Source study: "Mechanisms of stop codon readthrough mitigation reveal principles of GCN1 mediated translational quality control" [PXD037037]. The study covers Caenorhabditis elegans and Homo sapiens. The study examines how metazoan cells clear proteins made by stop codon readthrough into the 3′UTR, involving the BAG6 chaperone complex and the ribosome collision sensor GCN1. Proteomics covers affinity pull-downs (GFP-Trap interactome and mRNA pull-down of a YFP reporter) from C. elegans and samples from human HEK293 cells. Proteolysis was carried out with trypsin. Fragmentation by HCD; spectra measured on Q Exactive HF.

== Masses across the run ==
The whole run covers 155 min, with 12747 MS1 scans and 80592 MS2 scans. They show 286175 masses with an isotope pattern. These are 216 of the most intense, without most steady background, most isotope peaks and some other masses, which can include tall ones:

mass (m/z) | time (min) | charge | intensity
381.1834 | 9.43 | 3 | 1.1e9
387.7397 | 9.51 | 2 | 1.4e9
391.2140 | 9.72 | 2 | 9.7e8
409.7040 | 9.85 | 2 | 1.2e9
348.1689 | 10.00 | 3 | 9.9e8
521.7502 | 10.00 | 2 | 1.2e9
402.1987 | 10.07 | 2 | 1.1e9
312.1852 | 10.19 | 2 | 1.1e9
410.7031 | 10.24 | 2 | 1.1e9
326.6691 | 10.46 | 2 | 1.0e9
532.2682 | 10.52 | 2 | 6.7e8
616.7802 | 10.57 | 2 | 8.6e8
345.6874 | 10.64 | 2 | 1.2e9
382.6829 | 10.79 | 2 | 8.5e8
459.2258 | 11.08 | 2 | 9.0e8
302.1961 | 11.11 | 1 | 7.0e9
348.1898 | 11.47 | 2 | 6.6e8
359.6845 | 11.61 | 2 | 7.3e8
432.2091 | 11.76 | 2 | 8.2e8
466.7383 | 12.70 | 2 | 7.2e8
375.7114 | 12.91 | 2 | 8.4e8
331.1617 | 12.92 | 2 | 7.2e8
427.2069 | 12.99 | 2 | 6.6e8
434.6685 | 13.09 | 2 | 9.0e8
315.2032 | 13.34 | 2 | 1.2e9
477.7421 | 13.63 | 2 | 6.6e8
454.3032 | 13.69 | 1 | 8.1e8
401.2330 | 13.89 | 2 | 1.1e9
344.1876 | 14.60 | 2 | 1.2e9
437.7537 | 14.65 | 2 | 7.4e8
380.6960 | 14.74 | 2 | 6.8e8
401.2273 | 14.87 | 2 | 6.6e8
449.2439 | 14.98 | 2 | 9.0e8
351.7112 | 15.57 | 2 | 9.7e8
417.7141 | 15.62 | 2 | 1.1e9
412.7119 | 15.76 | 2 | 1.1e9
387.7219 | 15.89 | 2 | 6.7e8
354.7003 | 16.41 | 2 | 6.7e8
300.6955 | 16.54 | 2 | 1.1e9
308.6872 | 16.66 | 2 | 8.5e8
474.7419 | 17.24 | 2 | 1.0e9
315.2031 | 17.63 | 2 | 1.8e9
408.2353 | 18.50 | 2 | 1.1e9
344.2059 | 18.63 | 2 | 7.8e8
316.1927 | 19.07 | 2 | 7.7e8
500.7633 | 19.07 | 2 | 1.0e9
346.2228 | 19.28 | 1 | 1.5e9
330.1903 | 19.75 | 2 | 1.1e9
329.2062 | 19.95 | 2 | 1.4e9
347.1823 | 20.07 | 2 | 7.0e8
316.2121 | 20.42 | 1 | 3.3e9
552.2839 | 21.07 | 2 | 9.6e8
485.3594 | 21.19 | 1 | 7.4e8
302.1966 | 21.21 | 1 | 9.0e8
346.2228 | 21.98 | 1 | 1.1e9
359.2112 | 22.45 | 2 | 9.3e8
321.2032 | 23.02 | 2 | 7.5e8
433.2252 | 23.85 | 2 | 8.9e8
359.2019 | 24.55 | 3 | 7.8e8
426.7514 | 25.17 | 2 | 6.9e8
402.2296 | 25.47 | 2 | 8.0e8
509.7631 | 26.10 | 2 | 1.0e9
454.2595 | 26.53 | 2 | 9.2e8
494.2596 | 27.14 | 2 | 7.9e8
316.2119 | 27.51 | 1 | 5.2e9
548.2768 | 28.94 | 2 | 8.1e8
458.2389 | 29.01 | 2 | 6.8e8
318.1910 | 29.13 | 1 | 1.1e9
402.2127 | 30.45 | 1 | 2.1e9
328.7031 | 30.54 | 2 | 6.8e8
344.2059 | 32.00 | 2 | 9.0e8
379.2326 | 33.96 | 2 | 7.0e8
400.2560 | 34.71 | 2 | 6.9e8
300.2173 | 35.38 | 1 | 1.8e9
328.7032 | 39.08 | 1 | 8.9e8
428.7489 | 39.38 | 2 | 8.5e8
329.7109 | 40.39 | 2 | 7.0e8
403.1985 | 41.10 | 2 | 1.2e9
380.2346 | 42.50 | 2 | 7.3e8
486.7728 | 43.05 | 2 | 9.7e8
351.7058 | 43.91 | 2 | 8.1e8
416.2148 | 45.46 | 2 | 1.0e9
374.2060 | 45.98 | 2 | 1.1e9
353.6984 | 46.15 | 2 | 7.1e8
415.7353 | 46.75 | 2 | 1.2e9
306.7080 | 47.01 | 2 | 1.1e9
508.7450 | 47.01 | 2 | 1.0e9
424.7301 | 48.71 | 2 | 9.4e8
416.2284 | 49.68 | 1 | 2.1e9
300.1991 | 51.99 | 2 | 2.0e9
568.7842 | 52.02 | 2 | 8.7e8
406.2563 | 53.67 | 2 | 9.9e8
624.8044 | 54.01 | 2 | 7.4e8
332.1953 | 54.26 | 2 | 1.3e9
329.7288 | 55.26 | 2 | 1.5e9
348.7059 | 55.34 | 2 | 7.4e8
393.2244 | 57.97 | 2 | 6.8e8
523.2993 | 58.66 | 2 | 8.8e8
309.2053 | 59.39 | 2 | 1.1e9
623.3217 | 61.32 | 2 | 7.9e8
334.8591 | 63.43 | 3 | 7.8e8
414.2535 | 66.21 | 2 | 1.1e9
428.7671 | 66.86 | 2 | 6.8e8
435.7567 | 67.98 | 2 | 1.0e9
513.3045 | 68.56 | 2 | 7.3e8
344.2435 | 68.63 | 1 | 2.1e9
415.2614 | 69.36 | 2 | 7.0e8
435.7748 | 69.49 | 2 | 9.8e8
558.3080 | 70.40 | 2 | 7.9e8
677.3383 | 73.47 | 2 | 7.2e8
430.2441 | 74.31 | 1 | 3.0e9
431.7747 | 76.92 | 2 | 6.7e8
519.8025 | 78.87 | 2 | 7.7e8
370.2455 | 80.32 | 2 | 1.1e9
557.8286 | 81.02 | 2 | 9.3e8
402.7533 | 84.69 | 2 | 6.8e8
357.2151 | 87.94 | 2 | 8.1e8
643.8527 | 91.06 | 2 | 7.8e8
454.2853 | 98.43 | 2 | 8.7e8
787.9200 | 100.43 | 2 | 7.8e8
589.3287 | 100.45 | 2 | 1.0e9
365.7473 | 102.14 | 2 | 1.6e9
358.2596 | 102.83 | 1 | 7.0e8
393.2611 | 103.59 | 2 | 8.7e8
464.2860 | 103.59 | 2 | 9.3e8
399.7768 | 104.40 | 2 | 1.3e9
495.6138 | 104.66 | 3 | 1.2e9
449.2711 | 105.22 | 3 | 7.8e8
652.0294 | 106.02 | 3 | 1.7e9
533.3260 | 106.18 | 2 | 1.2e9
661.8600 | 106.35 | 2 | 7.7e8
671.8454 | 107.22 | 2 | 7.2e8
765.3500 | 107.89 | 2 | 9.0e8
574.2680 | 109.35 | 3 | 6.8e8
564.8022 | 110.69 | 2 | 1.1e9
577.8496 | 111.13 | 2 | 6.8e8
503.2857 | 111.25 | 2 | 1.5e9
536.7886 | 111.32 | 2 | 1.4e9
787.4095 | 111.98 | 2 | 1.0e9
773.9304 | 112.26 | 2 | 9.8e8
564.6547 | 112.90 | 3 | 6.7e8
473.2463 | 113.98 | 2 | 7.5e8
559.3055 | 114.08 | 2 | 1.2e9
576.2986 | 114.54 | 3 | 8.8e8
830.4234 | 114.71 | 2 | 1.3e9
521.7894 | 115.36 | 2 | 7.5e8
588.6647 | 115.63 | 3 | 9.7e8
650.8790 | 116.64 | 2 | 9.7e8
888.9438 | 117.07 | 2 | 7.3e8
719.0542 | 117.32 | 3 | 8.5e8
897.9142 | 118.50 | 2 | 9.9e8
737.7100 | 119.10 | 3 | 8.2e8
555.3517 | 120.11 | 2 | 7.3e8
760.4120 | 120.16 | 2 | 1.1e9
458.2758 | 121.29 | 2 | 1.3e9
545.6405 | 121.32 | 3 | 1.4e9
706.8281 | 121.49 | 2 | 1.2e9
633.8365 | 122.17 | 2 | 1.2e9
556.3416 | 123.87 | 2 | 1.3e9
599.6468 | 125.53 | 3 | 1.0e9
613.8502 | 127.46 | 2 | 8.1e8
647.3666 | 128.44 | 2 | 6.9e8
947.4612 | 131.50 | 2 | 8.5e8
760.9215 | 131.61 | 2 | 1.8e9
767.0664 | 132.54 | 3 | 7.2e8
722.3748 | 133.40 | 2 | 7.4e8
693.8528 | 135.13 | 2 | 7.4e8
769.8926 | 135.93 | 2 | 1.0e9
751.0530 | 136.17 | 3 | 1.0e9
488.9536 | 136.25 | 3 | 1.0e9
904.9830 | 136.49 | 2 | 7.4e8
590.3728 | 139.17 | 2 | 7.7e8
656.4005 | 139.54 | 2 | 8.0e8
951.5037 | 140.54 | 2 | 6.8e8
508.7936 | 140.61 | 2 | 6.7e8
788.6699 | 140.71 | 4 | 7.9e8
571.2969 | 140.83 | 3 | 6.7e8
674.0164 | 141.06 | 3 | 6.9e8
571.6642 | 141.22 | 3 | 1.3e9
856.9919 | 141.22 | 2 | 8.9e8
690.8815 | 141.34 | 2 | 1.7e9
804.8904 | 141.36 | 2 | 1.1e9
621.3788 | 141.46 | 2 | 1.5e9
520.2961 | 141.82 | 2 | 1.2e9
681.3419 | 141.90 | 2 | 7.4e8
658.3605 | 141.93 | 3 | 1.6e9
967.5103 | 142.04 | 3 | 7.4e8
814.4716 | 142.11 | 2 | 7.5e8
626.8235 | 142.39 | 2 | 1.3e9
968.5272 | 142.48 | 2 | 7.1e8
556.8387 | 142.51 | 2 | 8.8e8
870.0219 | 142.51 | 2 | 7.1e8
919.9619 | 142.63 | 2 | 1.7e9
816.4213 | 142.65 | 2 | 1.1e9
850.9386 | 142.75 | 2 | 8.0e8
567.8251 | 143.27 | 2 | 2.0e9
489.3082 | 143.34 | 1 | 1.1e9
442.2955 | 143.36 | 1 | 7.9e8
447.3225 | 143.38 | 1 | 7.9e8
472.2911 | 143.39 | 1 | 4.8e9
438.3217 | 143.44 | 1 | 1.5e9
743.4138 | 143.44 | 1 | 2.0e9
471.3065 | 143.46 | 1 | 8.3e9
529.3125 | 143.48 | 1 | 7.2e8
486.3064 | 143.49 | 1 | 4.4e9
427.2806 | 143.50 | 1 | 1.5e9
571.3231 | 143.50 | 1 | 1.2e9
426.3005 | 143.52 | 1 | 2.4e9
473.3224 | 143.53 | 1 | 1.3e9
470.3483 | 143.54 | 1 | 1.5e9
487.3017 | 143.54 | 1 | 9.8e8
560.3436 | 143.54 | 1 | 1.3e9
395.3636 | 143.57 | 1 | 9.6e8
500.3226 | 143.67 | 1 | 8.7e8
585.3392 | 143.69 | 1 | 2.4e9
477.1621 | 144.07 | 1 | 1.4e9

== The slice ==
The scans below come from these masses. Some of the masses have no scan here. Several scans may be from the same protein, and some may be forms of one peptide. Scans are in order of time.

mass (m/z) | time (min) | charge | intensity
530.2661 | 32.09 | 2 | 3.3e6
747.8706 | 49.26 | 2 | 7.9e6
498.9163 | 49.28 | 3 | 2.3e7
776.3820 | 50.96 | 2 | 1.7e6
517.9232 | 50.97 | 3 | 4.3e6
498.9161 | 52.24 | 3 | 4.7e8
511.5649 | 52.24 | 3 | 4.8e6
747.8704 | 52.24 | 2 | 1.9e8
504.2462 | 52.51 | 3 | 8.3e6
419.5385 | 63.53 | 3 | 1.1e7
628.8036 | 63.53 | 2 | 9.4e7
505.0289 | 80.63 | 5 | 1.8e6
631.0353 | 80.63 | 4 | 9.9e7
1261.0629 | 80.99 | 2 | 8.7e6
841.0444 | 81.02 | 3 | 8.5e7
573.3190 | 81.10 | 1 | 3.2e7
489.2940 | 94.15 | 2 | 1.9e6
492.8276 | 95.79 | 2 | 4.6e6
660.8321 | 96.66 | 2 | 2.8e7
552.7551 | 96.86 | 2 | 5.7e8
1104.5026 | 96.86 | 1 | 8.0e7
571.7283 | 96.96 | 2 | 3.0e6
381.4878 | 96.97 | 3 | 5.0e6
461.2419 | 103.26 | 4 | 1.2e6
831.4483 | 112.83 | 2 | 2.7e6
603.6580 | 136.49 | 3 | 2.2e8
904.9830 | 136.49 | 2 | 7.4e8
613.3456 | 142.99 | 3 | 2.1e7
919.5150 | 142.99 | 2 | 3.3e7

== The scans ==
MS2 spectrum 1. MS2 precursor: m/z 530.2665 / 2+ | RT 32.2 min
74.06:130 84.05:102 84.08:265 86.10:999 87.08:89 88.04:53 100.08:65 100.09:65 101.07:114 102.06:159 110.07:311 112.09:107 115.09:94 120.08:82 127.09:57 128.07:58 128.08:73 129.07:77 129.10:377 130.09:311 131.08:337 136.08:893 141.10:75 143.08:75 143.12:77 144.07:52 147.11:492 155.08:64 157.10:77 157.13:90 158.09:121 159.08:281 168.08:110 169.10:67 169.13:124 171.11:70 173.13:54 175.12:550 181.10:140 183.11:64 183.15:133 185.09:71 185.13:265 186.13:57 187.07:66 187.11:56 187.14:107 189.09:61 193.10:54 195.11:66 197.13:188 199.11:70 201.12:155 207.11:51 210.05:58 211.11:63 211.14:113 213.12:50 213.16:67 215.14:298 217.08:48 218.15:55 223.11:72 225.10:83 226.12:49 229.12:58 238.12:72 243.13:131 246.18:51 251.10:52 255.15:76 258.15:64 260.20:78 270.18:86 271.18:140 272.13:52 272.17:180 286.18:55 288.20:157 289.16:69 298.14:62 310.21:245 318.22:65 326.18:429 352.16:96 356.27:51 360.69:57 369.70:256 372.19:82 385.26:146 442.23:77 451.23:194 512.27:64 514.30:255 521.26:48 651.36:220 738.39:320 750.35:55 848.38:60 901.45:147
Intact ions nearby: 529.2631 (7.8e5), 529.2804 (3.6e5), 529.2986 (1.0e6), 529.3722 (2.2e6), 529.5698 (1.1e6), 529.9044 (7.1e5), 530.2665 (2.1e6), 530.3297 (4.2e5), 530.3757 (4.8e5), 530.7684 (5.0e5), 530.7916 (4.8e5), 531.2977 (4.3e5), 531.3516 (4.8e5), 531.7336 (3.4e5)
Interpreted peaks:
mz,ion
175.12,y1 +R
272.17,y2 +P
385.26,y3 +L
514.30,y4 +E
651.36,y5 +H
326.18,y5++
738.39,y6 +S
369.70,y6++
901.45,y7 +Y
451.23,y7++
159.08,b2 +SA
158.09,y1-NH3
255.15,y2-NH3
360.69,y6-H2O++
442.23,y7-H2O++
131.08,a2
521.26,precursor-H2O++
183.15,internal LP-CO
211.14,internal LP
215.14,internal EL-CO
223.11,internal YS-CO
225.10,internal SH
243.13,internal EL
251.10,internal YS
84.05,E-H2O immonium
86.10,L/I immonium
102.06,E immonium
110.07,H immonium
112.09,R-NH3 immonium
136.08,Y immonium
Ranking: {"SAYSHELPR": "99%"}
From: Large ribosomal subunit protein uL18 (rpl-5, P49405)

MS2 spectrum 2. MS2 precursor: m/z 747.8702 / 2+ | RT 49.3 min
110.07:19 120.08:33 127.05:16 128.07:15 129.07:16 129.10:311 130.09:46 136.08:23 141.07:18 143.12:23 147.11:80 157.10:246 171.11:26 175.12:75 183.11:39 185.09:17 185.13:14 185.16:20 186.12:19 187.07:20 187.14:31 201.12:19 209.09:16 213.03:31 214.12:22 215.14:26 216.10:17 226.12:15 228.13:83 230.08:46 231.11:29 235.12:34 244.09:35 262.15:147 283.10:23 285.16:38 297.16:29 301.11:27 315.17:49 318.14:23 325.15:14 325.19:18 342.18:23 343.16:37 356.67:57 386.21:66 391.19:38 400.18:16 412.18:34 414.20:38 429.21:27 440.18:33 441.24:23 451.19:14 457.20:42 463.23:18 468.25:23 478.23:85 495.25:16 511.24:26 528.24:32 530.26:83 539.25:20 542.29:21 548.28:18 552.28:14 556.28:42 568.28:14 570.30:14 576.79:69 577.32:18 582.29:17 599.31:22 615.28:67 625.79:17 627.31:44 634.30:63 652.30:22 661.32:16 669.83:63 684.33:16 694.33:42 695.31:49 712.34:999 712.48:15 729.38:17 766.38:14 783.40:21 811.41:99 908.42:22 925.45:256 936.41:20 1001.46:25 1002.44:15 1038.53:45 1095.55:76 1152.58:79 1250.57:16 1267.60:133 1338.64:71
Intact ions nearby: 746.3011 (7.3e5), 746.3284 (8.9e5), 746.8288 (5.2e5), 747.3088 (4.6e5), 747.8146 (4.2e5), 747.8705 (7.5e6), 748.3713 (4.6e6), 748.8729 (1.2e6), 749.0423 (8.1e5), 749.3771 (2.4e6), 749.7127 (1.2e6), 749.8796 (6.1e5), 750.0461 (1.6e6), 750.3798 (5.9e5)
Interpreted peaks:
mz,ion
175.12,y1 +R
262.15,y2 +S
391.19,y3 +E
478.23,y4 +S
615.28,y5 +H
712.34,y6 +P
811.41,y7 +V
925.45,y8 +N
463.23,y8++
1038.53,y9 +I
1095.55,y10 +G
548.28,y10++
1152.58,y11 +G
576.79,y11++
1267.60,y12 +D
634.30,y12++
1338.64,y13 +A
669.83,y13++
157.10,b2 +GV
228.13,b3 +A
343.16,b4 +D
400.18,b5 +G
684.33,b8 +GIN
783.40,b9 +V
694.33,y6-H2O
695.31,y6-NH3
908.42,y8-NH3
568.28,y11-NH3++
1250.57,y12-NH3
625.79,y12-NH3++
661.32,y13-NH3++
325.15,b4-H2O
552.28,b7-H2O
652.30,b14-NH3++
129.10,a2
315.17,a4
143.12,internal VA-CO
171.11,internal VA
186.12,internal NV-CO
187.07,internal AD
214.12,internal NV
230.08,internal DGG
235.12,internal PH
244.09,internal ADG
285.16,internal GIN
301.11,internal ADGG
342.18,internal GGIN
451.19,internal PHSE
110.07,H immonium
Ranking: {"GVADGGINVPHSESR": "99%"}
From: Large ribosomal subunit protein uL18 (rpl-5, P49405)

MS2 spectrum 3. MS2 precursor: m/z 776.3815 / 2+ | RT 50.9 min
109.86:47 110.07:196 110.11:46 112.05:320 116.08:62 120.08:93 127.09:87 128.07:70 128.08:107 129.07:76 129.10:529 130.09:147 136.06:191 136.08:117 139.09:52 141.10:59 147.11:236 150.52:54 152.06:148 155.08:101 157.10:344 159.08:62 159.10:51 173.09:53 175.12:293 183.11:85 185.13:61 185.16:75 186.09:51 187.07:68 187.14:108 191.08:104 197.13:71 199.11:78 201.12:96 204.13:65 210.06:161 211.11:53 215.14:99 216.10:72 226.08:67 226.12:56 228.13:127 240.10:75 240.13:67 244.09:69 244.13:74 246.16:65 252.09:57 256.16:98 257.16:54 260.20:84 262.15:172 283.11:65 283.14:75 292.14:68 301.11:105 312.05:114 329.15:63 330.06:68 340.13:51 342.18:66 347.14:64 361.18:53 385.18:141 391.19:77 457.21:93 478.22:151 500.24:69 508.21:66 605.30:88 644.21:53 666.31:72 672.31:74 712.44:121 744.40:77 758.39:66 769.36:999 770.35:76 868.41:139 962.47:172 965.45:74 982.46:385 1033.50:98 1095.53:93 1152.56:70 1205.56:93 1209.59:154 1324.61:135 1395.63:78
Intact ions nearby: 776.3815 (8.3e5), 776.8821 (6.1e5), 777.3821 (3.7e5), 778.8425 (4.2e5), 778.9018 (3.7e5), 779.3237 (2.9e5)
Compared with scan 2, this peptide measures about 57.02 Da heavier. The peaks in common include that scan's b2, b3, y1, y2, y3 and y4. Shifted by that mass: scan 2's b5 to 457.21 (b6 here), y5 to 672.31, y6 to 769.36, y7 to 868.41, y8 to 982.46.
Interpreted peaks:
mz,ion
175.12,y1 +R
262.15,y2 +S
391.19,y3 +E
478.22,y4 +S
672.31,y5 +H[+57.0215]
769.36,y6 +P
868.41,y7 +V
982.46,y8 +N
1152.56,y10 +GI
1209.59,y11 +G
605.30,y11++
1324.61,y12 +D
157.10,b2 +GV
228.13,b3 +A
457.21,b6 +DGG
965.45,y8-NH3
139.09,b2-H2O
666.31,b8-H2O
129.10,a2
159.08,internal AD-CO
187.07,internal AD
197.13,internal VP
244.09,internal ADG
292.14,internal PH[+57.0215]
301.11,internal ADGG
342.18,internal GGIN
508.21,internal PH[+57.0215]SE
110.07,H immonium
Ranking: {"GVADGGINVPH[+57.0215]SESR": "90%"}
From: Large ribosomal subunit protein uL18 (rpl-5, P49405)

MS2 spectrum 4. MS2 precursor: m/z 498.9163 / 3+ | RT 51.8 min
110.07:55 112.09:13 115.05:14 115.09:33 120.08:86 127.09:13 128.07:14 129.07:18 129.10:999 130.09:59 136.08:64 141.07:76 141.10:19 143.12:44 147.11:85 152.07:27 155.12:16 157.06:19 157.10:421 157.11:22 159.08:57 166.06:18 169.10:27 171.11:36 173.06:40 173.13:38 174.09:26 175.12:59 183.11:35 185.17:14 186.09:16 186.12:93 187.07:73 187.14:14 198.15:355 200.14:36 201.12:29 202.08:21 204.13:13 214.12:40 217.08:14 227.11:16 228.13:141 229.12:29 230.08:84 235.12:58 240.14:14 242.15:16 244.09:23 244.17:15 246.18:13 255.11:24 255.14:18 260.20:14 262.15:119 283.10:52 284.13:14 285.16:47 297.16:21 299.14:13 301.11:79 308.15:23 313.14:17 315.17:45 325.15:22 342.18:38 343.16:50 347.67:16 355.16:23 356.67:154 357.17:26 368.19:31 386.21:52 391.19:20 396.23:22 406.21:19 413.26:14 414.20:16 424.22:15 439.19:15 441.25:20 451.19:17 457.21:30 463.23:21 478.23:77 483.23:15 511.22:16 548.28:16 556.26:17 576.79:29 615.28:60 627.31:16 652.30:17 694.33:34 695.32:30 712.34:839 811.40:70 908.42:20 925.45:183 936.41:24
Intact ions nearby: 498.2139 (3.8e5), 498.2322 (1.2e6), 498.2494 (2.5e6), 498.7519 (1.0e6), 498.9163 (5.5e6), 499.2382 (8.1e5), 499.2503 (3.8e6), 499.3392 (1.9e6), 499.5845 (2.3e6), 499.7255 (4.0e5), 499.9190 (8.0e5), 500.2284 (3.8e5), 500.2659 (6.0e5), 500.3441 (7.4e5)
The same neutral mass as scan 2, at another charge, but 3 min later. Recurring here: scan 2's y4, y5, y6, y7, y8, y8++, y10++ and y11++.
Interpreted peaks:
mz,ion
175.12,y1 +R
262.15,y2 +S
391.19,y3 +E
478.23,y4 +S
615.28,y5 +H
308.15,y5++
712.34,y6 +P
356.67,y6++
811.40,y7 +V
406.21,y7++
925.45,y8 +N
463.23,y8++
548.28,y10++ +GI
576.79,y11++ +G
157.10,b2 +GV
228.13,b3 +A
343.16,b4 +D
457.21,b6 +GG
299.14,y5-H2O++
694.33,y6-H2O
695.32,y6-NH3
347.67,y6-H2O++
908.42,y8-NH3
325.15,b4-H2O
439.19,b6-H2O
652.30,b14-NH3++
129.10,a2
200.14,a3
315.17,a4
115.05,internal GG
143.12,internal VA-CO
159.08,internal AD-CO
171.11,internal VA
173.06,internal DG
186.12,internal NV-CO
187.07,internal AD
214.12,internal NV
217.08,internal SE
230.08,internal DGG
235.12,internal PH
244.09,internal ADG
285.16,internal GIN
301.11,internal ADGG
342.18,internal GGIN
451.19,internal PHSE
110.07,H immonium
112.09,R-NH3 immonium
Ranking: {"GVADGGINVPHSESR": "99%"}
From: Large ribosomal subunit protein uL18 (rpl-5, P49405)

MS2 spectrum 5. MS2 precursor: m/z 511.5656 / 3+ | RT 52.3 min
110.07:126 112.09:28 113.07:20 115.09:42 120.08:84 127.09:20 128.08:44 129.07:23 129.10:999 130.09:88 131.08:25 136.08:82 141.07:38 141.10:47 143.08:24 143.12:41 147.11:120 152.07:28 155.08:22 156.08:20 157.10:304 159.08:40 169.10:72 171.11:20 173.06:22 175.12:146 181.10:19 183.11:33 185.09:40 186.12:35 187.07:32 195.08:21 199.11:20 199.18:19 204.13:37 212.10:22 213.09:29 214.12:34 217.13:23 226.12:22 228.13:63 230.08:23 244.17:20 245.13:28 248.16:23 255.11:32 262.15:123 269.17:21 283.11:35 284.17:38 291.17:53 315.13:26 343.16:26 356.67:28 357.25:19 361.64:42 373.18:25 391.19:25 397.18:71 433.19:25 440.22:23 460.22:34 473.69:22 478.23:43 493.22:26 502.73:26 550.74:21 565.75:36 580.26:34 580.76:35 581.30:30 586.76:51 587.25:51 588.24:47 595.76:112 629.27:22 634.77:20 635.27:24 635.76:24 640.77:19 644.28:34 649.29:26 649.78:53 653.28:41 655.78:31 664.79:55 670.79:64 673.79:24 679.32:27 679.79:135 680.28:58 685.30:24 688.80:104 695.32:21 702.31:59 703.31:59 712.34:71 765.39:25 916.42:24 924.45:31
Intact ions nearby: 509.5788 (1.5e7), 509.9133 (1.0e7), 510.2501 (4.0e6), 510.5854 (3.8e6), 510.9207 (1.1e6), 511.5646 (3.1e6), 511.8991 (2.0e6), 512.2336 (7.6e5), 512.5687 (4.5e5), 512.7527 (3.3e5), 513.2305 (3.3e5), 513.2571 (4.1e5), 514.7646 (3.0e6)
Interpreted peaks: none
Ranking: no reliable match

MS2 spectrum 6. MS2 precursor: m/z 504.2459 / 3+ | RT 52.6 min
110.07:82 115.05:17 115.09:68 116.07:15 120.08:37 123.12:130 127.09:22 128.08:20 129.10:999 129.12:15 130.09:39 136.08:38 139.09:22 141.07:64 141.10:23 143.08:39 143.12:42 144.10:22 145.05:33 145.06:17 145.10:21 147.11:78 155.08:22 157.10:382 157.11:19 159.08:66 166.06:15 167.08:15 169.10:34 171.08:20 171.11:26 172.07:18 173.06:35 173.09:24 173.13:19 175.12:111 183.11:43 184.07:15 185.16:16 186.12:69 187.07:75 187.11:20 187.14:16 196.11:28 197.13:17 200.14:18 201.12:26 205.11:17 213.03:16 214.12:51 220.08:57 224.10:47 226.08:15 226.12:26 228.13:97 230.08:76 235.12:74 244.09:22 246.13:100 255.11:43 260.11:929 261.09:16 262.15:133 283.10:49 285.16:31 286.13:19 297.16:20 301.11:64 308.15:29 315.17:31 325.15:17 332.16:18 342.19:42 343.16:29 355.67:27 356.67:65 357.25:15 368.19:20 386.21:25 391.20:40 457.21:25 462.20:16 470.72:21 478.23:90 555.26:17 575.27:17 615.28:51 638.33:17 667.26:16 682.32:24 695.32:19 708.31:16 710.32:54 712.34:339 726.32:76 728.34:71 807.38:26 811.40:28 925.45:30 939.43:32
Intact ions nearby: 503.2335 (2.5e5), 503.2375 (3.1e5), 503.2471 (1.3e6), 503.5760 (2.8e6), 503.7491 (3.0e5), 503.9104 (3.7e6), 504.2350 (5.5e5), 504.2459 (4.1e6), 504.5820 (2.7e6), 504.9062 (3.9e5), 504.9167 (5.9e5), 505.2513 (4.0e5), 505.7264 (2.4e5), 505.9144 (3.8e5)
Interpreted peaks: none
Ranking: unassigned

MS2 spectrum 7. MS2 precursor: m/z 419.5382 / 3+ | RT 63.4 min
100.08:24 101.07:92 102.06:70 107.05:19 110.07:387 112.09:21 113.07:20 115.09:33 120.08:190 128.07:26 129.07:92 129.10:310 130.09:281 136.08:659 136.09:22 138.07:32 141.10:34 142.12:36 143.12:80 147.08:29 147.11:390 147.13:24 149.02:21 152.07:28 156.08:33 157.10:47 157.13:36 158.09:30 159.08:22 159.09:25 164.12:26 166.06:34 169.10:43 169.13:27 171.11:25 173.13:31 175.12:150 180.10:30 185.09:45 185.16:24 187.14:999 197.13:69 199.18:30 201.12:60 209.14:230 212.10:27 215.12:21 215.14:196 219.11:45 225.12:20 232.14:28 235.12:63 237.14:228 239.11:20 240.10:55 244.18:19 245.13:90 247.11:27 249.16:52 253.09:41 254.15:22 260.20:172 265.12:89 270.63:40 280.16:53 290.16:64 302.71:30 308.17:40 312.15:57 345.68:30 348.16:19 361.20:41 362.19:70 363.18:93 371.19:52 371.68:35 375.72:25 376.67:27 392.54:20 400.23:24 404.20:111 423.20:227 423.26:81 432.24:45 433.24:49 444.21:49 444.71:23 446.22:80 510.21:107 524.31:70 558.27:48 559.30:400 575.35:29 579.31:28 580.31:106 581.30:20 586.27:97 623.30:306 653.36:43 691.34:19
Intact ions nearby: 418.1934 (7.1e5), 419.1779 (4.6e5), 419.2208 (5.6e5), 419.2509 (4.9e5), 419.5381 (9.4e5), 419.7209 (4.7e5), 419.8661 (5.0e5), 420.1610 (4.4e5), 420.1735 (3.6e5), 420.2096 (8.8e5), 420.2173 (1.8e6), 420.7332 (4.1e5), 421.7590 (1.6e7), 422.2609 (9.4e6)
Interpreted peaks:
mz,ion
147.11,y1 +K
260.20,y2 +L
423.26,y3 +Y
524.31,y4 +T
237.14,b2 +HV
308.17,b3 +A
423.20,b4 +D
212.10,b4++
586.27,b5 +Y
129.10,y1-H2O
130.09,y1-NH3
290.16,b3-H2O
209.14,a2
558.27,a5
110.07,H immonium
136.08,Y immonium
Ranking: {"HVADYM[+15.9949]TYLK": "99%"}
From: Large ribosomal subunit protein uL18 (rpl-5, P49405)

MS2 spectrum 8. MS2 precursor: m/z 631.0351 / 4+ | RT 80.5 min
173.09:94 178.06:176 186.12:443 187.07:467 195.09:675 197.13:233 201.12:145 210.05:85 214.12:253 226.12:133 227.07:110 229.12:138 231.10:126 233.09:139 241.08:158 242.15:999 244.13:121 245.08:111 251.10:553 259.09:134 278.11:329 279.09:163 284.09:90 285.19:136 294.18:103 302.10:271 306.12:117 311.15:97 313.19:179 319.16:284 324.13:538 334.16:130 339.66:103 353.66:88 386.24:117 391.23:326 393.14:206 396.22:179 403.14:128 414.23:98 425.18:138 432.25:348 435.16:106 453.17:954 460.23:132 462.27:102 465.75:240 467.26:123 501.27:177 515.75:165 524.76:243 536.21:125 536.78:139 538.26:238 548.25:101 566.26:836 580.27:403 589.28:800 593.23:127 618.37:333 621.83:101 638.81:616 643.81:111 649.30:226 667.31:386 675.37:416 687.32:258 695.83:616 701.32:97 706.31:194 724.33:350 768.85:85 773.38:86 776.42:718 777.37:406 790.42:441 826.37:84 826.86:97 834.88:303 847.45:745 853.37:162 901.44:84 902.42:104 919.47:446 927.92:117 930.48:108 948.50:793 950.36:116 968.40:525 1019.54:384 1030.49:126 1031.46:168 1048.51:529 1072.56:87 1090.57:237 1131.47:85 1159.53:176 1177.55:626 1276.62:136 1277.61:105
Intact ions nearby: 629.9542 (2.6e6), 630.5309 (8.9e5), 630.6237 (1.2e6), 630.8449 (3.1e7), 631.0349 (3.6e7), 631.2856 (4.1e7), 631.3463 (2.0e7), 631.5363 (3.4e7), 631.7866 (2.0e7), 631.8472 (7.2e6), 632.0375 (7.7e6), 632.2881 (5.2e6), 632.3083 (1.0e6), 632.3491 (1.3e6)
Interpreted peaks:
mz,ion
294.18,y2 +FK
391.23,y3 +P
462.27,y4 +A
618.37,y5 +R
790.42,y7 +GD
919.47,y8 +E
460.23,y8++
1048.51,y9 +E
524.76,y9++
1177.55,y10 +E
589.28,y10++
1276.62,y11 +V
638.81,y11++
695.83,y12++ +N
834.88,y14++ +DY
927.92,y16++ +GE
195.09,b2 +GH
324.13,b3 +E
453.17,b4 +E
566.26,b5 +L
667.31,b6 +T
334.16,b6++
724.33,b7 +G
853.37,b8 +E
968.40,b9 +D
1131.47,b10 +Y
515.75,y9-H2O++
1159.53,y10-H2O
580.27,y10-H2O++
687.32,y12-NH3++
768.85,y13-NH3++
826.37,y14-NH3++
306.12,b3-H2O
435.16,b4-H2O
548.25,b5-H2O
649.30,b6-H2O
706.31,b7-H2O
353.66,b7-H2O++
425.18,a4
538.26,a5
186.12,internal NV-CO
187.07,internal GE
201.12,internal VE-CO
214.12,internal NV
227.07,internal ED-H2O
229.12,internal VE
231.10,internal EE-CO
241.08,internal EE-H2O
245.08,internal ED
259.09,internal EE
278.11,internal YN
284.09,internal GED-H2O
302.10,internal GED
393.14,internal DYN
403.14,internal TGED
826.86,y14-NH3++ iso1
Ranking: {"GHEELTGEDYNVEEEGDRAPFK": "99%"}
From: Large ribosomal subunit protein uL18 (rpl-5, P49405)

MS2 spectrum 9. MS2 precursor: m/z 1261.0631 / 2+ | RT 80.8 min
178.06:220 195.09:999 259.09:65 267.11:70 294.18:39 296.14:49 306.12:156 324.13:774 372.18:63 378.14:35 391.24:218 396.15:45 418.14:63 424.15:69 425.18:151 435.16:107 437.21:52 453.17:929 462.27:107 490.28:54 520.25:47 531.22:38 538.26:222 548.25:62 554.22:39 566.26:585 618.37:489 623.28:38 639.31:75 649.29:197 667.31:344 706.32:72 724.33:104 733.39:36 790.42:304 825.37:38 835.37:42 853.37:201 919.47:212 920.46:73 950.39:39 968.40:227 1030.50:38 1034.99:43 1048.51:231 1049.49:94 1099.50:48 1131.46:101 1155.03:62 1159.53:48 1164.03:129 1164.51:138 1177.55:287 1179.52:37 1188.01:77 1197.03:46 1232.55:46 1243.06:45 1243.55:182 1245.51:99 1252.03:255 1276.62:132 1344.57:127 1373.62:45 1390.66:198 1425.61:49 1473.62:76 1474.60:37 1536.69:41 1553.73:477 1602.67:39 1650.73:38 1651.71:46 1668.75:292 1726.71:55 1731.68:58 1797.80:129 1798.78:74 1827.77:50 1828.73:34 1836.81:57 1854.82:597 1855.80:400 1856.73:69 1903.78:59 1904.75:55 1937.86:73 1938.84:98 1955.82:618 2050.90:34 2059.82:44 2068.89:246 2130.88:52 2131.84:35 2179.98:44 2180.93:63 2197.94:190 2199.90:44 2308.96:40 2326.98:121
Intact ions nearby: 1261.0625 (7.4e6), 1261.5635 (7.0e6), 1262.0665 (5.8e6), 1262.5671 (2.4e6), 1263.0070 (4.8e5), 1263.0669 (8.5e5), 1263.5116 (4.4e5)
The same neutral mass as scan 8, at another charge and at about the same time. Shared peaks include scan 8's y3, y4, y5, y7, y8, y9, y10 and y11.
Interpreted peaks:
mz,ion
294.18,y2 +FK
391.24,y3 +P
462.27,y4 +A
618.37,y5 +R
790.42,y7 +GD
919.47,y8 +E
1048.51,y9 +E
1177.55,y10 +E
1276.62,y11 +V
1390.66,y12 +N
1553.73,y13 +Y
1668.75,y14 +D
1797.80,y15 +E
1854.82,y16 +G
1099.50,y19++ +ELT
1164.03,y20++ +E
1232.55,y21++ +H
195.09,b2 +GH
324.13,b3 +E
453.17,b4 +E
566.26,b5 +L
667.31,b6 +T
724.33,b7 +G
853.37,b8 +E
968.40,b9 +D
1131.46,b10 +Y
1245.51,b11 +N
1344.57,b12 +V
1473.62,b13 +E
1602.67,b14 +E
2130.88,b19
1188.01,b21++ +PF
1030.50,y9-H2O
1536.69,y13-NH3
1650.73,y14-H2O
1836.81,y16-H2O
1937.86,y17-H2O
1938.84,y17-NH3
2179.98,y19-H2O
1155.03,y20-H2O++
306.12,b3-H2O
435.16,b4-H2O
548.25,b5-H2O
649.29,b6-H2O
706.32,b7-H2O
835.37,b8-H2O
950.39,b9-H2O
296.14,a3
425.18,a4
538.26,a5
639.31,a6
825.37,a8
259.09,internal EE
267.11,internal HE
372.18,internal EEL
378.14,internal HEE-H2O
396.15,internal HEE
Ranking: {"GHEELTGEDYNVEEEGDRAPFK": "99%"}
From: Large ribosomal subunit protein uL18 (rpl-5, P49405)

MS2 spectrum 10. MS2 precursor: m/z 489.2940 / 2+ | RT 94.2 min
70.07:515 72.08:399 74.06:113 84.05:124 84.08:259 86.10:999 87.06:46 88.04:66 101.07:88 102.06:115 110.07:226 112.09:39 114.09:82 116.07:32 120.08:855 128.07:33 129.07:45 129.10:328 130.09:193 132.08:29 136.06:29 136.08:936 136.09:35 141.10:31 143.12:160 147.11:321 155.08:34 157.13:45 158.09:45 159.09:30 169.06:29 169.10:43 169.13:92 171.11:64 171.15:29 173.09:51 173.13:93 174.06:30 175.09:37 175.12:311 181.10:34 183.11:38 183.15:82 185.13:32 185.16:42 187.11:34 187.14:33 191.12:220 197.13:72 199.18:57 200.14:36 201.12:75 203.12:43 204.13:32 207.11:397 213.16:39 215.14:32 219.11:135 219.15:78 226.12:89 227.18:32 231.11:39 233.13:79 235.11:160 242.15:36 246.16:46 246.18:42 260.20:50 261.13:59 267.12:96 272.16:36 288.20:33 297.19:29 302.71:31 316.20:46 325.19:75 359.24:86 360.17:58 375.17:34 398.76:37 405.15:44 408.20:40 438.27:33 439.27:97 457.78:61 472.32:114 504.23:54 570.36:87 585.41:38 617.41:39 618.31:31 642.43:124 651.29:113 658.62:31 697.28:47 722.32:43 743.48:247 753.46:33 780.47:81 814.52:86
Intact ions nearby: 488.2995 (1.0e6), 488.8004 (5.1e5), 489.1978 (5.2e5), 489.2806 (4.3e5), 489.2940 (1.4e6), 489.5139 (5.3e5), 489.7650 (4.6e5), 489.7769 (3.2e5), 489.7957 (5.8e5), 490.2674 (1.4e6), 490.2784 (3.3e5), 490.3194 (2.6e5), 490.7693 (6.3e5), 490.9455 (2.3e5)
Interpreted peaks:
mz,ion
175.12,y1 +R
246.16,y2 +A
359.24,y3 +L
472.32,y4 +L
585.41,y5 +L
642.43,y6 +G
743.48,y7 +T
814.52,y8 +A
235.11,b2 +YA
158.09,y1-NH3
398.76,y8-H2O++
375.17,b4-H2O
207.11,a2
74.06,T immonium
86.10,L/I immonium
112.09,R-NH3 immonium
136.08,Y immonium
Ranking: {"YATGLLLAR": "99%"}
From: Large ribosomal subunit protein uL18 (rpl-5, P49405)

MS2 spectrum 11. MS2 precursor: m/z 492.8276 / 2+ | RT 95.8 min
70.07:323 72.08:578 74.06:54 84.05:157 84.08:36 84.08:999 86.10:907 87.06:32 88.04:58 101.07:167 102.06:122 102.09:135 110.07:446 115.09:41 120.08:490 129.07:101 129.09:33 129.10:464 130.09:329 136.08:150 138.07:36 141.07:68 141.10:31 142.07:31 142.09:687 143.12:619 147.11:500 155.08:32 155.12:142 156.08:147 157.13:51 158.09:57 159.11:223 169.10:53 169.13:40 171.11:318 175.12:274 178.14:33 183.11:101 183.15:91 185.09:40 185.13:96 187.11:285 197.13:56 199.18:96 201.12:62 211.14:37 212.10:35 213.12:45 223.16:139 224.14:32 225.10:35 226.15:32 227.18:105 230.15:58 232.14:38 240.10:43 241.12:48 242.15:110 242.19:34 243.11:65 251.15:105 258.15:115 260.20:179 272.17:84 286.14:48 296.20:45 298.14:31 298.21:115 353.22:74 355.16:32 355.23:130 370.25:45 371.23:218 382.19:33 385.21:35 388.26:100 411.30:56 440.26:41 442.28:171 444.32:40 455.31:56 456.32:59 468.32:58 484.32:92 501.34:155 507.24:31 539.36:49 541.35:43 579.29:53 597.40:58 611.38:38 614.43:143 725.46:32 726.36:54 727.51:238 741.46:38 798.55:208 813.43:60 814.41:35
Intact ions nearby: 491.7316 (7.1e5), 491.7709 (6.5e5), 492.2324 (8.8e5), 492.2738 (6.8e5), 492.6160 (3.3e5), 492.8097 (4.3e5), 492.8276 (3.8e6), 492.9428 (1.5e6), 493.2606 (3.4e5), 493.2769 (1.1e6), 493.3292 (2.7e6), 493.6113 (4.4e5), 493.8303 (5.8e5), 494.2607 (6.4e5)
Interpreted peaks:
mz,ion
147.11,y1 +K
260.20,y2 +L
388.26,y3 +Q
501.34,y4 +L
614.43,y5 +L
727.51,y6 +L
798.55,y7 +A
258.15,b2 +K[+58.0055]A
371.23,b3 +L
484.32,b4 +L
597.40,b5 +L
725.46,b6 +Q
129.10,y1-H2O
130.09,y1-NH3
242.19,y2-H2O
370.25,y3-H2O
241.12,b2-NH3
353.22,b3-H2O
159.11,a1
230.15,a2
456.32,a4
298.21,internal ALL
355.23,internal LLQ
411.30,internal ALLL
468.32,internal LLLQ
84.05,Q-NH3 immonium
84.08,K-NH3 immonium
86.10,L/I immonium
101.07,Q immonium
Ranking: {"K[+58.0055]ALLLQLK": "75%", "another sequence or form": "25%"}
From: Large ribosomal subunit protein uL18 (rpl-5, P49405), if the peptide is right

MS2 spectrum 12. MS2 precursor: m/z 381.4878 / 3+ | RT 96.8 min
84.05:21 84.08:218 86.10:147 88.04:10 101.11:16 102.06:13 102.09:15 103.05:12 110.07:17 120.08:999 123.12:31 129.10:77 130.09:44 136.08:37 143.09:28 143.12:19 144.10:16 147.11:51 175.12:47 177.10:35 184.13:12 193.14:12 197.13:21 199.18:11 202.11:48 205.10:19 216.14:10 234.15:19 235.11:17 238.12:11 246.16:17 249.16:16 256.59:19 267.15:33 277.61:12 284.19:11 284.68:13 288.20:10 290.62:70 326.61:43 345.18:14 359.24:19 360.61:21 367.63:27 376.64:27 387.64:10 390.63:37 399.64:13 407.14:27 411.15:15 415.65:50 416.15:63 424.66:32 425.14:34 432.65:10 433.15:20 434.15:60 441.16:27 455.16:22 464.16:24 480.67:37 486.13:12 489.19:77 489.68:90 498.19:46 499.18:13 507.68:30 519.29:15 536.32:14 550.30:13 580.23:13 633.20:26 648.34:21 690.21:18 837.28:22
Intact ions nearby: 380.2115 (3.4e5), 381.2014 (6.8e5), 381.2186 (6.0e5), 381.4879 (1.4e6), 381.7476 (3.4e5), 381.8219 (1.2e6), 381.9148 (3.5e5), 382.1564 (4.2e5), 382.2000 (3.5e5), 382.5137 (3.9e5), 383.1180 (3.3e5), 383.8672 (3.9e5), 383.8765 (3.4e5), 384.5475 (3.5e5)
Interpreted peaks:
mz,ion
147.11,y1 +K
234.15,y2 +S
424.66,y7++
498.19,y8++ +F
129.10,y1-H2O
130.09,y1-NH3
216.14,y2-H2O
345.18,y3-H2O
387.64,y6-NH3++
415.65,y7-H2O++
416.15,y7-NH3++
489.19,y8-H2O++
489.68,y8-NH3++
267.15,a2
177.10,internal FG-CO
205.10,internal FG
486.13,internal GFD[+37.9469]Q
84.05,E-H2O immonium
84.08,K-NH3 immonium
101.11,K immonium
102.06,E immonium
120.08,F immonium
Ranking: {"FFGFDQESK plus a calcium ion in place of two protons (+37.947 Da), site not determined": "90%"}
From: Large ribosomal subunit protein uL18 (rpl-5, P49405)

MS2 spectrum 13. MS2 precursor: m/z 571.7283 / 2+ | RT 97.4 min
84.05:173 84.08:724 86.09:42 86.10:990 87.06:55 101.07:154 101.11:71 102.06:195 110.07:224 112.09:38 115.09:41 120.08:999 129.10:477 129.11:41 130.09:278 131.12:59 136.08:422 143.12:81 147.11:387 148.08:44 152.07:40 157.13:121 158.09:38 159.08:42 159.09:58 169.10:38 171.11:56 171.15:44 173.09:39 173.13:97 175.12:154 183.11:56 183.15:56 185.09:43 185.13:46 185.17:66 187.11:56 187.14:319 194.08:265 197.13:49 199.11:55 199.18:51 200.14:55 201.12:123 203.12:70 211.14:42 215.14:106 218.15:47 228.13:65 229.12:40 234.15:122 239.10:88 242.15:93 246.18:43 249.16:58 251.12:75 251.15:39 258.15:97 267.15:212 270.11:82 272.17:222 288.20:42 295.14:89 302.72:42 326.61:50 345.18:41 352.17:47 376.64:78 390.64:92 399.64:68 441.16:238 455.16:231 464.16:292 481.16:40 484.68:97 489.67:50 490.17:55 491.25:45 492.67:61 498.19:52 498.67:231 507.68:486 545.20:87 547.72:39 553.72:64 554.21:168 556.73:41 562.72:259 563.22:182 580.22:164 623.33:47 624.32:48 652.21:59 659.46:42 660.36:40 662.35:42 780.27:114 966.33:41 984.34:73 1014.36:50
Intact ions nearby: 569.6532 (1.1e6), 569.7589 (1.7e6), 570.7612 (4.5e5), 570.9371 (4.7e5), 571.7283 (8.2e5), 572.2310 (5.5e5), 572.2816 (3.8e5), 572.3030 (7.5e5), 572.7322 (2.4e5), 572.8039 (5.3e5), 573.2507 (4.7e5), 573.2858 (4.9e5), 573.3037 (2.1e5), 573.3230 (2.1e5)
The same neutral mass as scan 12, in a different charge state. Recurring here: scan 12's y1, y2 and y8++.
Interpreted peaks:
mz,ion
147.11,y1 +K
234.15,y2 +S
491.25,y4 +QE
498.19,y8++
295.14,b2 +FF
352.17,b3 +G
652.21,b5 +FD[+37.9469]
780.27,b6 +Q
129.10,y1-H2O
130.09,y1-NH3
345.18,y3-H2O
267.15,a2
562.72,precursor-H2O++
563.22,precursor-NH3++
84.05,E-H2O immonium
84.08,K-NH3 immonium
101.07,Q immonium
101.11,K immonium
102.06,E immonium
120.08,F immonium
Ranking: {"FFGFDQESK with a calcium ion in place of two protons (+37.947 Da); the site is not settled": "75%", "another sequence or form": "25%"}
From: Large ribosomal subunit protein uL18 (rpl-5, P49405), if the peptide is right

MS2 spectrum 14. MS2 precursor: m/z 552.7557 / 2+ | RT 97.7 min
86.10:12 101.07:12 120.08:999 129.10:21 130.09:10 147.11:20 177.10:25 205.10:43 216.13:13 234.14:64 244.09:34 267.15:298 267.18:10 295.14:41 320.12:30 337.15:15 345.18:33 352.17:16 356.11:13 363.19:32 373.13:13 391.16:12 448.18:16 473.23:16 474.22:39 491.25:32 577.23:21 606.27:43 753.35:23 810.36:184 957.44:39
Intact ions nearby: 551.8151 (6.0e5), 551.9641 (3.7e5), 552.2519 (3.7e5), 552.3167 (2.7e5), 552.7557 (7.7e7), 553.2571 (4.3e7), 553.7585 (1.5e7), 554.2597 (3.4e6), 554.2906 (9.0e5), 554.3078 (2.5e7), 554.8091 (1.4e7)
Interpreted peaks:
mz,ion
147.11,y1 +K
234.14,y2 +S
363.19,y3 +E
491.25,y4 +Q
606.27,y5 +D
753.35,y6 +F
810.36,y7 +G
957.44,y8 +F
295.14,b2 +FF
352.17,b3 +G
129.10,y1-H2O
130.09,y1-NH3
216.13,y2-H2O
345.18,y3-H2O
473.23,y4-H2O
474.22,y4-NH3
267.15,a2
177.10,internal FG-CO
205.10,internal FG
244.09,internal DQ
320.12,internal GFD
373.13,internal DQE
391.16,internal FDQ
448.18,internal GFDQ
101.07,Q immonium
120.08,F immonium
Ranking: {"FFGFDQESK": "99%"}
From: Large ribosomal subunit protein uL18 (rpl-5, P49405)

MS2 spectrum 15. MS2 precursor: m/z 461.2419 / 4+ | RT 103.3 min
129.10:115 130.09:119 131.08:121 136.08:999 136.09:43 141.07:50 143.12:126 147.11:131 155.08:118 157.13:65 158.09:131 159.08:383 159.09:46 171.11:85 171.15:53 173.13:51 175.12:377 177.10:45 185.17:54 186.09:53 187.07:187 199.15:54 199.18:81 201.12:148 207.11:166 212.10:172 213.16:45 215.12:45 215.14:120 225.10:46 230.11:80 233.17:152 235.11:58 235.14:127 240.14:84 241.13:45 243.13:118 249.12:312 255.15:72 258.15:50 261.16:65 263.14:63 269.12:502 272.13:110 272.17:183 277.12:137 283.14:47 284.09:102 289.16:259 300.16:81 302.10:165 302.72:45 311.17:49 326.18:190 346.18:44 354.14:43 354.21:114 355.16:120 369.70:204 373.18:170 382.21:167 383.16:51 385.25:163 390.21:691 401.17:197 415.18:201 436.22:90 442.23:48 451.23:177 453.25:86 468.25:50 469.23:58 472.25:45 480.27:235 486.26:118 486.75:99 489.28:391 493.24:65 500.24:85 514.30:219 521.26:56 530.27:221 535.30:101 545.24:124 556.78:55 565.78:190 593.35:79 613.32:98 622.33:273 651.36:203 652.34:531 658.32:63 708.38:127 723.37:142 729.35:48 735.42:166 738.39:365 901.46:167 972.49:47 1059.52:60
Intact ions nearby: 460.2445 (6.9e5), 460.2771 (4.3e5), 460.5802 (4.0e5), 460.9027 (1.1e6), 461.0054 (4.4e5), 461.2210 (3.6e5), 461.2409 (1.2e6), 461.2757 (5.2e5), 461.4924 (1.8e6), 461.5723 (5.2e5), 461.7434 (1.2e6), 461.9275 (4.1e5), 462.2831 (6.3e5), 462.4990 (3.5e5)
Compared with scan 1, the neutral mass is about 782.42 Da heavier. The peaks in common include that scan's y3, y4, y5, y5++, y6, y6++, y7 and y7++.
Interpreted peaks:
mz,ion
175.12,y1 +R
272.17,y2 +P
385.25,y3 +L
514.30,y4 +E
651.36,y5 +H
326.18,y5++
738.39,y6 +S
369.70,y6++
901.46,y7 +Y
451.23,y7++
972.49,y8 +A
486.75,y8++
1059.52,y9 +S
530.27,y9++
565.78,y10++ +A
243.13,b2 +IE
300.16,b3 +G
415.18,b4 +D
613.32,b6 +VV
729.35,b14++
158.09,y1-NH3
255.15,y2-NH3
442.23,y7-H2O++
521.26,y9-H2O++
556.78,y10-H2O++
215.14,a2
212.10,internal ASA-H2O
230.11,internal ASA
240.14,internal VAS-H2O
258.15,internal VAS
284.09,internal EGD-H2O
302.10,internal EGD
354.14,internal SHE
401.17,internal EGDV
136.08,Y immonium
Ranking: {"IEGDVVVASAYSHELPR": "99%"}
From: Large ribosomal subunit protein uL18 (rpl-5, P49405)

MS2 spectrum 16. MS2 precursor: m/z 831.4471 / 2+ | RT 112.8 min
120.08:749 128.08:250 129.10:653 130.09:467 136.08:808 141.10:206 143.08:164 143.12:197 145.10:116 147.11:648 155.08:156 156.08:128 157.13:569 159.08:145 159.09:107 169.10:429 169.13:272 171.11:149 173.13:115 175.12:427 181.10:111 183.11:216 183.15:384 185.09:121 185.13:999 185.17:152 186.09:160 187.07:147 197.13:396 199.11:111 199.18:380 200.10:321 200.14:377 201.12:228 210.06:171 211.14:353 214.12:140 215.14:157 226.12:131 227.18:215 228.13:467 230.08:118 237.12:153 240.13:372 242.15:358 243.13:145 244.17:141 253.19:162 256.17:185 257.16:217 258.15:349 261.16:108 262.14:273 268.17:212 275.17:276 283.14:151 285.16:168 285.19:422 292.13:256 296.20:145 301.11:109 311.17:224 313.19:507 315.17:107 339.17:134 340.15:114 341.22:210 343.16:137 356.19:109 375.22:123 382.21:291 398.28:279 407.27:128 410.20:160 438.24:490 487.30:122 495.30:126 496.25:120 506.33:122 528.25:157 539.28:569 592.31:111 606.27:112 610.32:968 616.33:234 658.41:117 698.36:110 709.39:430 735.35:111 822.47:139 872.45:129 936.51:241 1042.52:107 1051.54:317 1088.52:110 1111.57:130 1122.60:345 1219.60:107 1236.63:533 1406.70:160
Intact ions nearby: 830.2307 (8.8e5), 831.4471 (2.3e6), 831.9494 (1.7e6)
Interpreted peaks:
mz,ion
147.11,y1 +K
275.17,y2 +Q
438.24,y3 +Y
539.28,y4 +T
610.32,y5 +A
709.39,y6 +V
822.47,y7 +L
936.51,y8 +N
1051.54,y9 +D
1236.63,y11 +NA
185.13,b2 +LA
256.17,b3 +A
313.19,b4 +G
129.10,y1-H2O
130.09,y1-NH3
257.16,y2-H2O
258.15,y2-NH3
592.31,y5-H2O
1219.60,y11-NH3
157.13,a2
285.19,a4
200.10,internal AAG
242.15,internal AGL
285.16,internal GLN
301.11,internal NAD
343.16,internal DNL
356.19,internal AGLN
136.08,Y immonium
Ranking: {"LAAGLNADNLVATYQK": "99%"}
From: Large ribosomal subunit protein uL18 (rpl-5, P49405)

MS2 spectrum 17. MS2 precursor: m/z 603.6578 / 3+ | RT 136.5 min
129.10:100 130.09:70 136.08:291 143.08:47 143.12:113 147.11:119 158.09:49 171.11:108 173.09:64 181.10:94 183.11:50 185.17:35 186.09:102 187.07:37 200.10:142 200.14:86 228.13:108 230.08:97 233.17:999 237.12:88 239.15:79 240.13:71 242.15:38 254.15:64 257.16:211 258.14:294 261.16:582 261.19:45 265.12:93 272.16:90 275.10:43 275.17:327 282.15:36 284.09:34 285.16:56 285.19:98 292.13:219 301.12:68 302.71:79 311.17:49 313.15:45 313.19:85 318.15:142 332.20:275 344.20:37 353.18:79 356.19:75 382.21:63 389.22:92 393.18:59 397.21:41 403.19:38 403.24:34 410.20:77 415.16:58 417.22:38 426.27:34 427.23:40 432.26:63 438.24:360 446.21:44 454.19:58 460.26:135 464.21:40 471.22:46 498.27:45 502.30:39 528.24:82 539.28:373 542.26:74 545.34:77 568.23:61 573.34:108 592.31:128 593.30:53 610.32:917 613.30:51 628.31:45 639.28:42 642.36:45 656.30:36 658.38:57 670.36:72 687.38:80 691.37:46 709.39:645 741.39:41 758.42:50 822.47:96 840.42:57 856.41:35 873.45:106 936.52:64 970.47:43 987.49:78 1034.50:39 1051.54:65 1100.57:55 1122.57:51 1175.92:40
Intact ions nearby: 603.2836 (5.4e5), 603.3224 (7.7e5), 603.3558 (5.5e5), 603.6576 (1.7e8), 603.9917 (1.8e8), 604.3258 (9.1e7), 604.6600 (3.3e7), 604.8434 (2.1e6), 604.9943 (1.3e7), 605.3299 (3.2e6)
Relative to scan 16, the neutral mass is about 147.07 Da heavier. Shared peaks include that scan's y2, y3, y4, y5, y6, y7, y8 and y9. Moved by the same mass: scan 16's b2 to 332.20 (b3 here), b4 to 460.26 (b5 here).
Interpreted peaks:
mz,ion
147.11,y1 +K
275.17,y2 +Q
438.24,y3 +Y
539.28,y4 +T
610.32,y5 +A
709.39,y6 +V
822.47,y7 +L
936.52,y8 +N
1051.54,y9 +D
1122.57,y10 +A
261.16,b2 +FL
332.20,b3 +A
460.26,b5 +AG
573.34,b6 +L
687.38,b7 +N
758.42,b8 +A
873.45,b9 +D
987.49,b10 +N
1100.57,b11 +L
129.10,y1-H2O
130.09,y1-NH3
257.16,y2-H2O
258.14,y2-NH3
592.31,y5-H2O
593.30,y5-NH3
691.37,y6-H2O
670.36,b7-NH3
741.39,b8-NH3
970.47,b10-NH3
233.17,a2
432.26,a5
545.34,a6
143.08,internal AA
143.12,internal GL-CO
158.09,internal NA-CO
171.11,internal GL
173.09,internal AT
186.09,internal NA
187.07,internal AD
200.10,internal AAG
200.14,internal LN-CO
228.13,internal LN
230.08,internal DN
237.12,internal TY-CO
242.15,internal AGL
254.15,internal VAT-H2O
265.12,internal TY
272.16,internal VAT
292.13,internal YQ
301.12,internal NAD
313.19,internal LAAG
356.19,internal AGLN
393.18,internal TYQ
415.16,internal NADN
464.21,internal ATYQ
136.08,Y immonium
Ranking: {"FLAAGLNADNLVATYQK": "99%"}
From: Large ribosomal subunit protein uL18 (rpl-5, P49405)

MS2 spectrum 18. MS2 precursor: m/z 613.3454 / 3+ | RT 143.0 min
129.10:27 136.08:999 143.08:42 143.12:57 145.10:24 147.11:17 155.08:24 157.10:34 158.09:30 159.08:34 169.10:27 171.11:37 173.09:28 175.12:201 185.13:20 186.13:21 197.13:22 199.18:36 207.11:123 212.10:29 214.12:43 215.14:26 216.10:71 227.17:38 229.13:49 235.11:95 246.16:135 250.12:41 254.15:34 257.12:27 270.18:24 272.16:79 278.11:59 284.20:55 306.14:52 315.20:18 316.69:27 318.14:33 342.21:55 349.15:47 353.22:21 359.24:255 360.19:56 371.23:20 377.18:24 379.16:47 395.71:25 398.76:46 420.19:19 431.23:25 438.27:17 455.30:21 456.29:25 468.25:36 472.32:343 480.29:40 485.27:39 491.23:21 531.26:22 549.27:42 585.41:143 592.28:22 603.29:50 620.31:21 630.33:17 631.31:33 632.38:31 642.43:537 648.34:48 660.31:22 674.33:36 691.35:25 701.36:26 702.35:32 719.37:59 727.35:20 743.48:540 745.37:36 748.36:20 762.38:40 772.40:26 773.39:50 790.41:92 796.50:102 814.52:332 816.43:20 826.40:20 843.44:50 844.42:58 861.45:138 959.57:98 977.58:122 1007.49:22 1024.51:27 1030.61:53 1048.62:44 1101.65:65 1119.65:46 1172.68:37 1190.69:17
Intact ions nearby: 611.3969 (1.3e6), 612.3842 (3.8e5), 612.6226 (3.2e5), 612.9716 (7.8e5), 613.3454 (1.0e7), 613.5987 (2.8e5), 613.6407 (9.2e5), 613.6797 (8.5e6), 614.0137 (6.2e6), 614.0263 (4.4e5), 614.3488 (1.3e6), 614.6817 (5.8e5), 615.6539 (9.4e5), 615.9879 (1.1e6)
Compared with scan 10, the neutral mass is about 860.44 Da heavier. Shared peaks include scan 10's y1, y2, y3, y4, y5, y6, y7 and y8.
Interpreted peaks:
mz,ion
175.12,y1 +R
246.16,y2 +A
359.24,y3 +L
472.32,y4 +L
585.41,y5 +L
642.43,y6 +G
743.48,y7 +T
814.52,y8 +A
977.58,y9 +Y
1048.62,y10 +A
1119.65,y11 +A
1190.69,y12 +A
157.10,b2 +VG
270.18,b3 +L
371.23,b4 +T
485.27,b5 +N
648.34,b6 +Y
719.37,b7 +A
790.41,b8 +A
861.45,b9 +A
1024.51,b10 +Y
158.09,y1-NH3
229.13,y2-NH3
342.21,y3-NH3
455.30,y4-NH3
796.50,y8-H2O
398.76,y8-H2O++
959.57,y9-H2O
480.29,y9-H2O++
1030.61,y10-H2O
1101.65,y11-H2O
1172.68,y12-H2O
353.22,b4-H2O
630.33,b6-H2O
631.31,b6-NH3
701.36,b7-H2O
702.35,b7-NH3
772.40,b8-H2O
773.39,b8-NH3
843.44,b9-H2O
844.42,b9-NH3
129.10,a2
143.08,internal AA
143.12,internal GL-CO
145.10,internal AT-CO
155.08,internal AT-H2O
159.08,internal TG
171.11,internal GL
173.09,internal AT
185.13,internal LA
197.13,internal LT-H2O
199.18,internal LL-CO
207.11,internal YA-CO
214.12,internal AAA
215.14,internal LT
216.10,internal TN
227.17,internal LL
235.11,internal YA
250.12,internal NY-CO
254.15,internal GLT-H2O
272.16,internal GLT
278.11,internal NY
284.20,internal GLL
306.14,internal YAA
349.15,internal NYA
377.18,internal YAAA
379.16,internal TNY
420.19,internal NYAA
136.08,Y immonium
Ranking: {"VGLTNYAAAYATGLLLAR": "99%"}
From: Large ribosomal subunit protein uL18 (rpl-5, P49405)

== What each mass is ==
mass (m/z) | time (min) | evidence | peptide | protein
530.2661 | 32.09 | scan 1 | SAYSHELPR | rpl-5
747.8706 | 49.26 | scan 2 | GVADGGINVPHSESR | rpl-5
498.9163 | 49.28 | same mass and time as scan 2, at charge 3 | GVADGGINVPHSESR | rpl-5
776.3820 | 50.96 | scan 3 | GVADGGINVPH[+57.0215]SESR | rpl-5
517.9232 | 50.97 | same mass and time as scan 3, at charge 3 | GVADGGINVPH[+57.0215]SESR | rpl-5
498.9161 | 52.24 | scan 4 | GVADGGINVPHSESR | rpl-5
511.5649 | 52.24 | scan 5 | unassigned | -
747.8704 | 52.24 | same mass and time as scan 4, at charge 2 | GVADGGINVPHSESR | rpl-5
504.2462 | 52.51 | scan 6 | unassigned | -
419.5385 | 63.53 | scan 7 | HVADYM[+15.9949]TYLK | rpl-5
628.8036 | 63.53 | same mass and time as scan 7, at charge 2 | HVADYM[+15.9949]TYLK | rpl-5
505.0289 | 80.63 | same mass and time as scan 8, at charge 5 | GHEELTGEDYNVEEEGDRAPFK | rpl-5
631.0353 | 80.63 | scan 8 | GHEELTGEDYNVEEEGDRAPFK | rpl-5
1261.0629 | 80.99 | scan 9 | GHEELTGEDYNVEEEGDRAPFK | rpl-5
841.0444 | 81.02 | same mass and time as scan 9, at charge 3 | GHEELTGEDYNVEEEGDRAPFK | rpl-5
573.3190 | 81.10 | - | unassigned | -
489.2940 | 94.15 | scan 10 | YATGLLLAR | rpl-5
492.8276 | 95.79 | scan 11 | K[+58.0055]ALLLQLK (uncertain) | rpl-5, if the peptide is right
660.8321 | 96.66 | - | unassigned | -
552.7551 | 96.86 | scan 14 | FFGFDQESK | rpl-5
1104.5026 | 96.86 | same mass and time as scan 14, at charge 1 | FFGFDQESK | rpl-5
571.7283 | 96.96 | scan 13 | FFGFDQESK and a calcium ion in place of two protons (+37.947 Da), position not fixed by the fragments (uncertain) | rpl-5, if the peptide is right
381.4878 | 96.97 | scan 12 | FFGFDQESK and a calcium ion in place of two protons (+37.947 Da), position not fixed by the fragments | rpl-5
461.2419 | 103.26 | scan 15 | IEGDVVVASAYSHELPR | rpl-5
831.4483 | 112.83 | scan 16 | LAAGLNADNLVATYQK | rpl-5
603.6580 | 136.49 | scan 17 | FLAAGLNADNLVATYQK | rpl-5
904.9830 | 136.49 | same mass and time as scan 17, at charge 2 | FLAAGLNADNLVATYQK | rpl-5
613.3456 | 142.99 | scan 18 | VGLTNYAAAYATGLLLAR | rpl-5
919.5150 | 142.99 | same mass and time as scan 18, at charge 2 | VGLTNYAAAYATGLLLAR | rpl-5

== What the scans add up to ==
- Scans 1, 2, 3, 4, 7, 8, 9, 10, 12, 14, 15, 16, 17 and 18: 10 peptides of Large ribosomal subunit protein uL18 (rpl-5, P49405). These scans cover residues 69-85, 90-107, 121-142, 164-187, 202-211 and 225-241 of its 293 residues. Scans 11 and 13 may belong here too.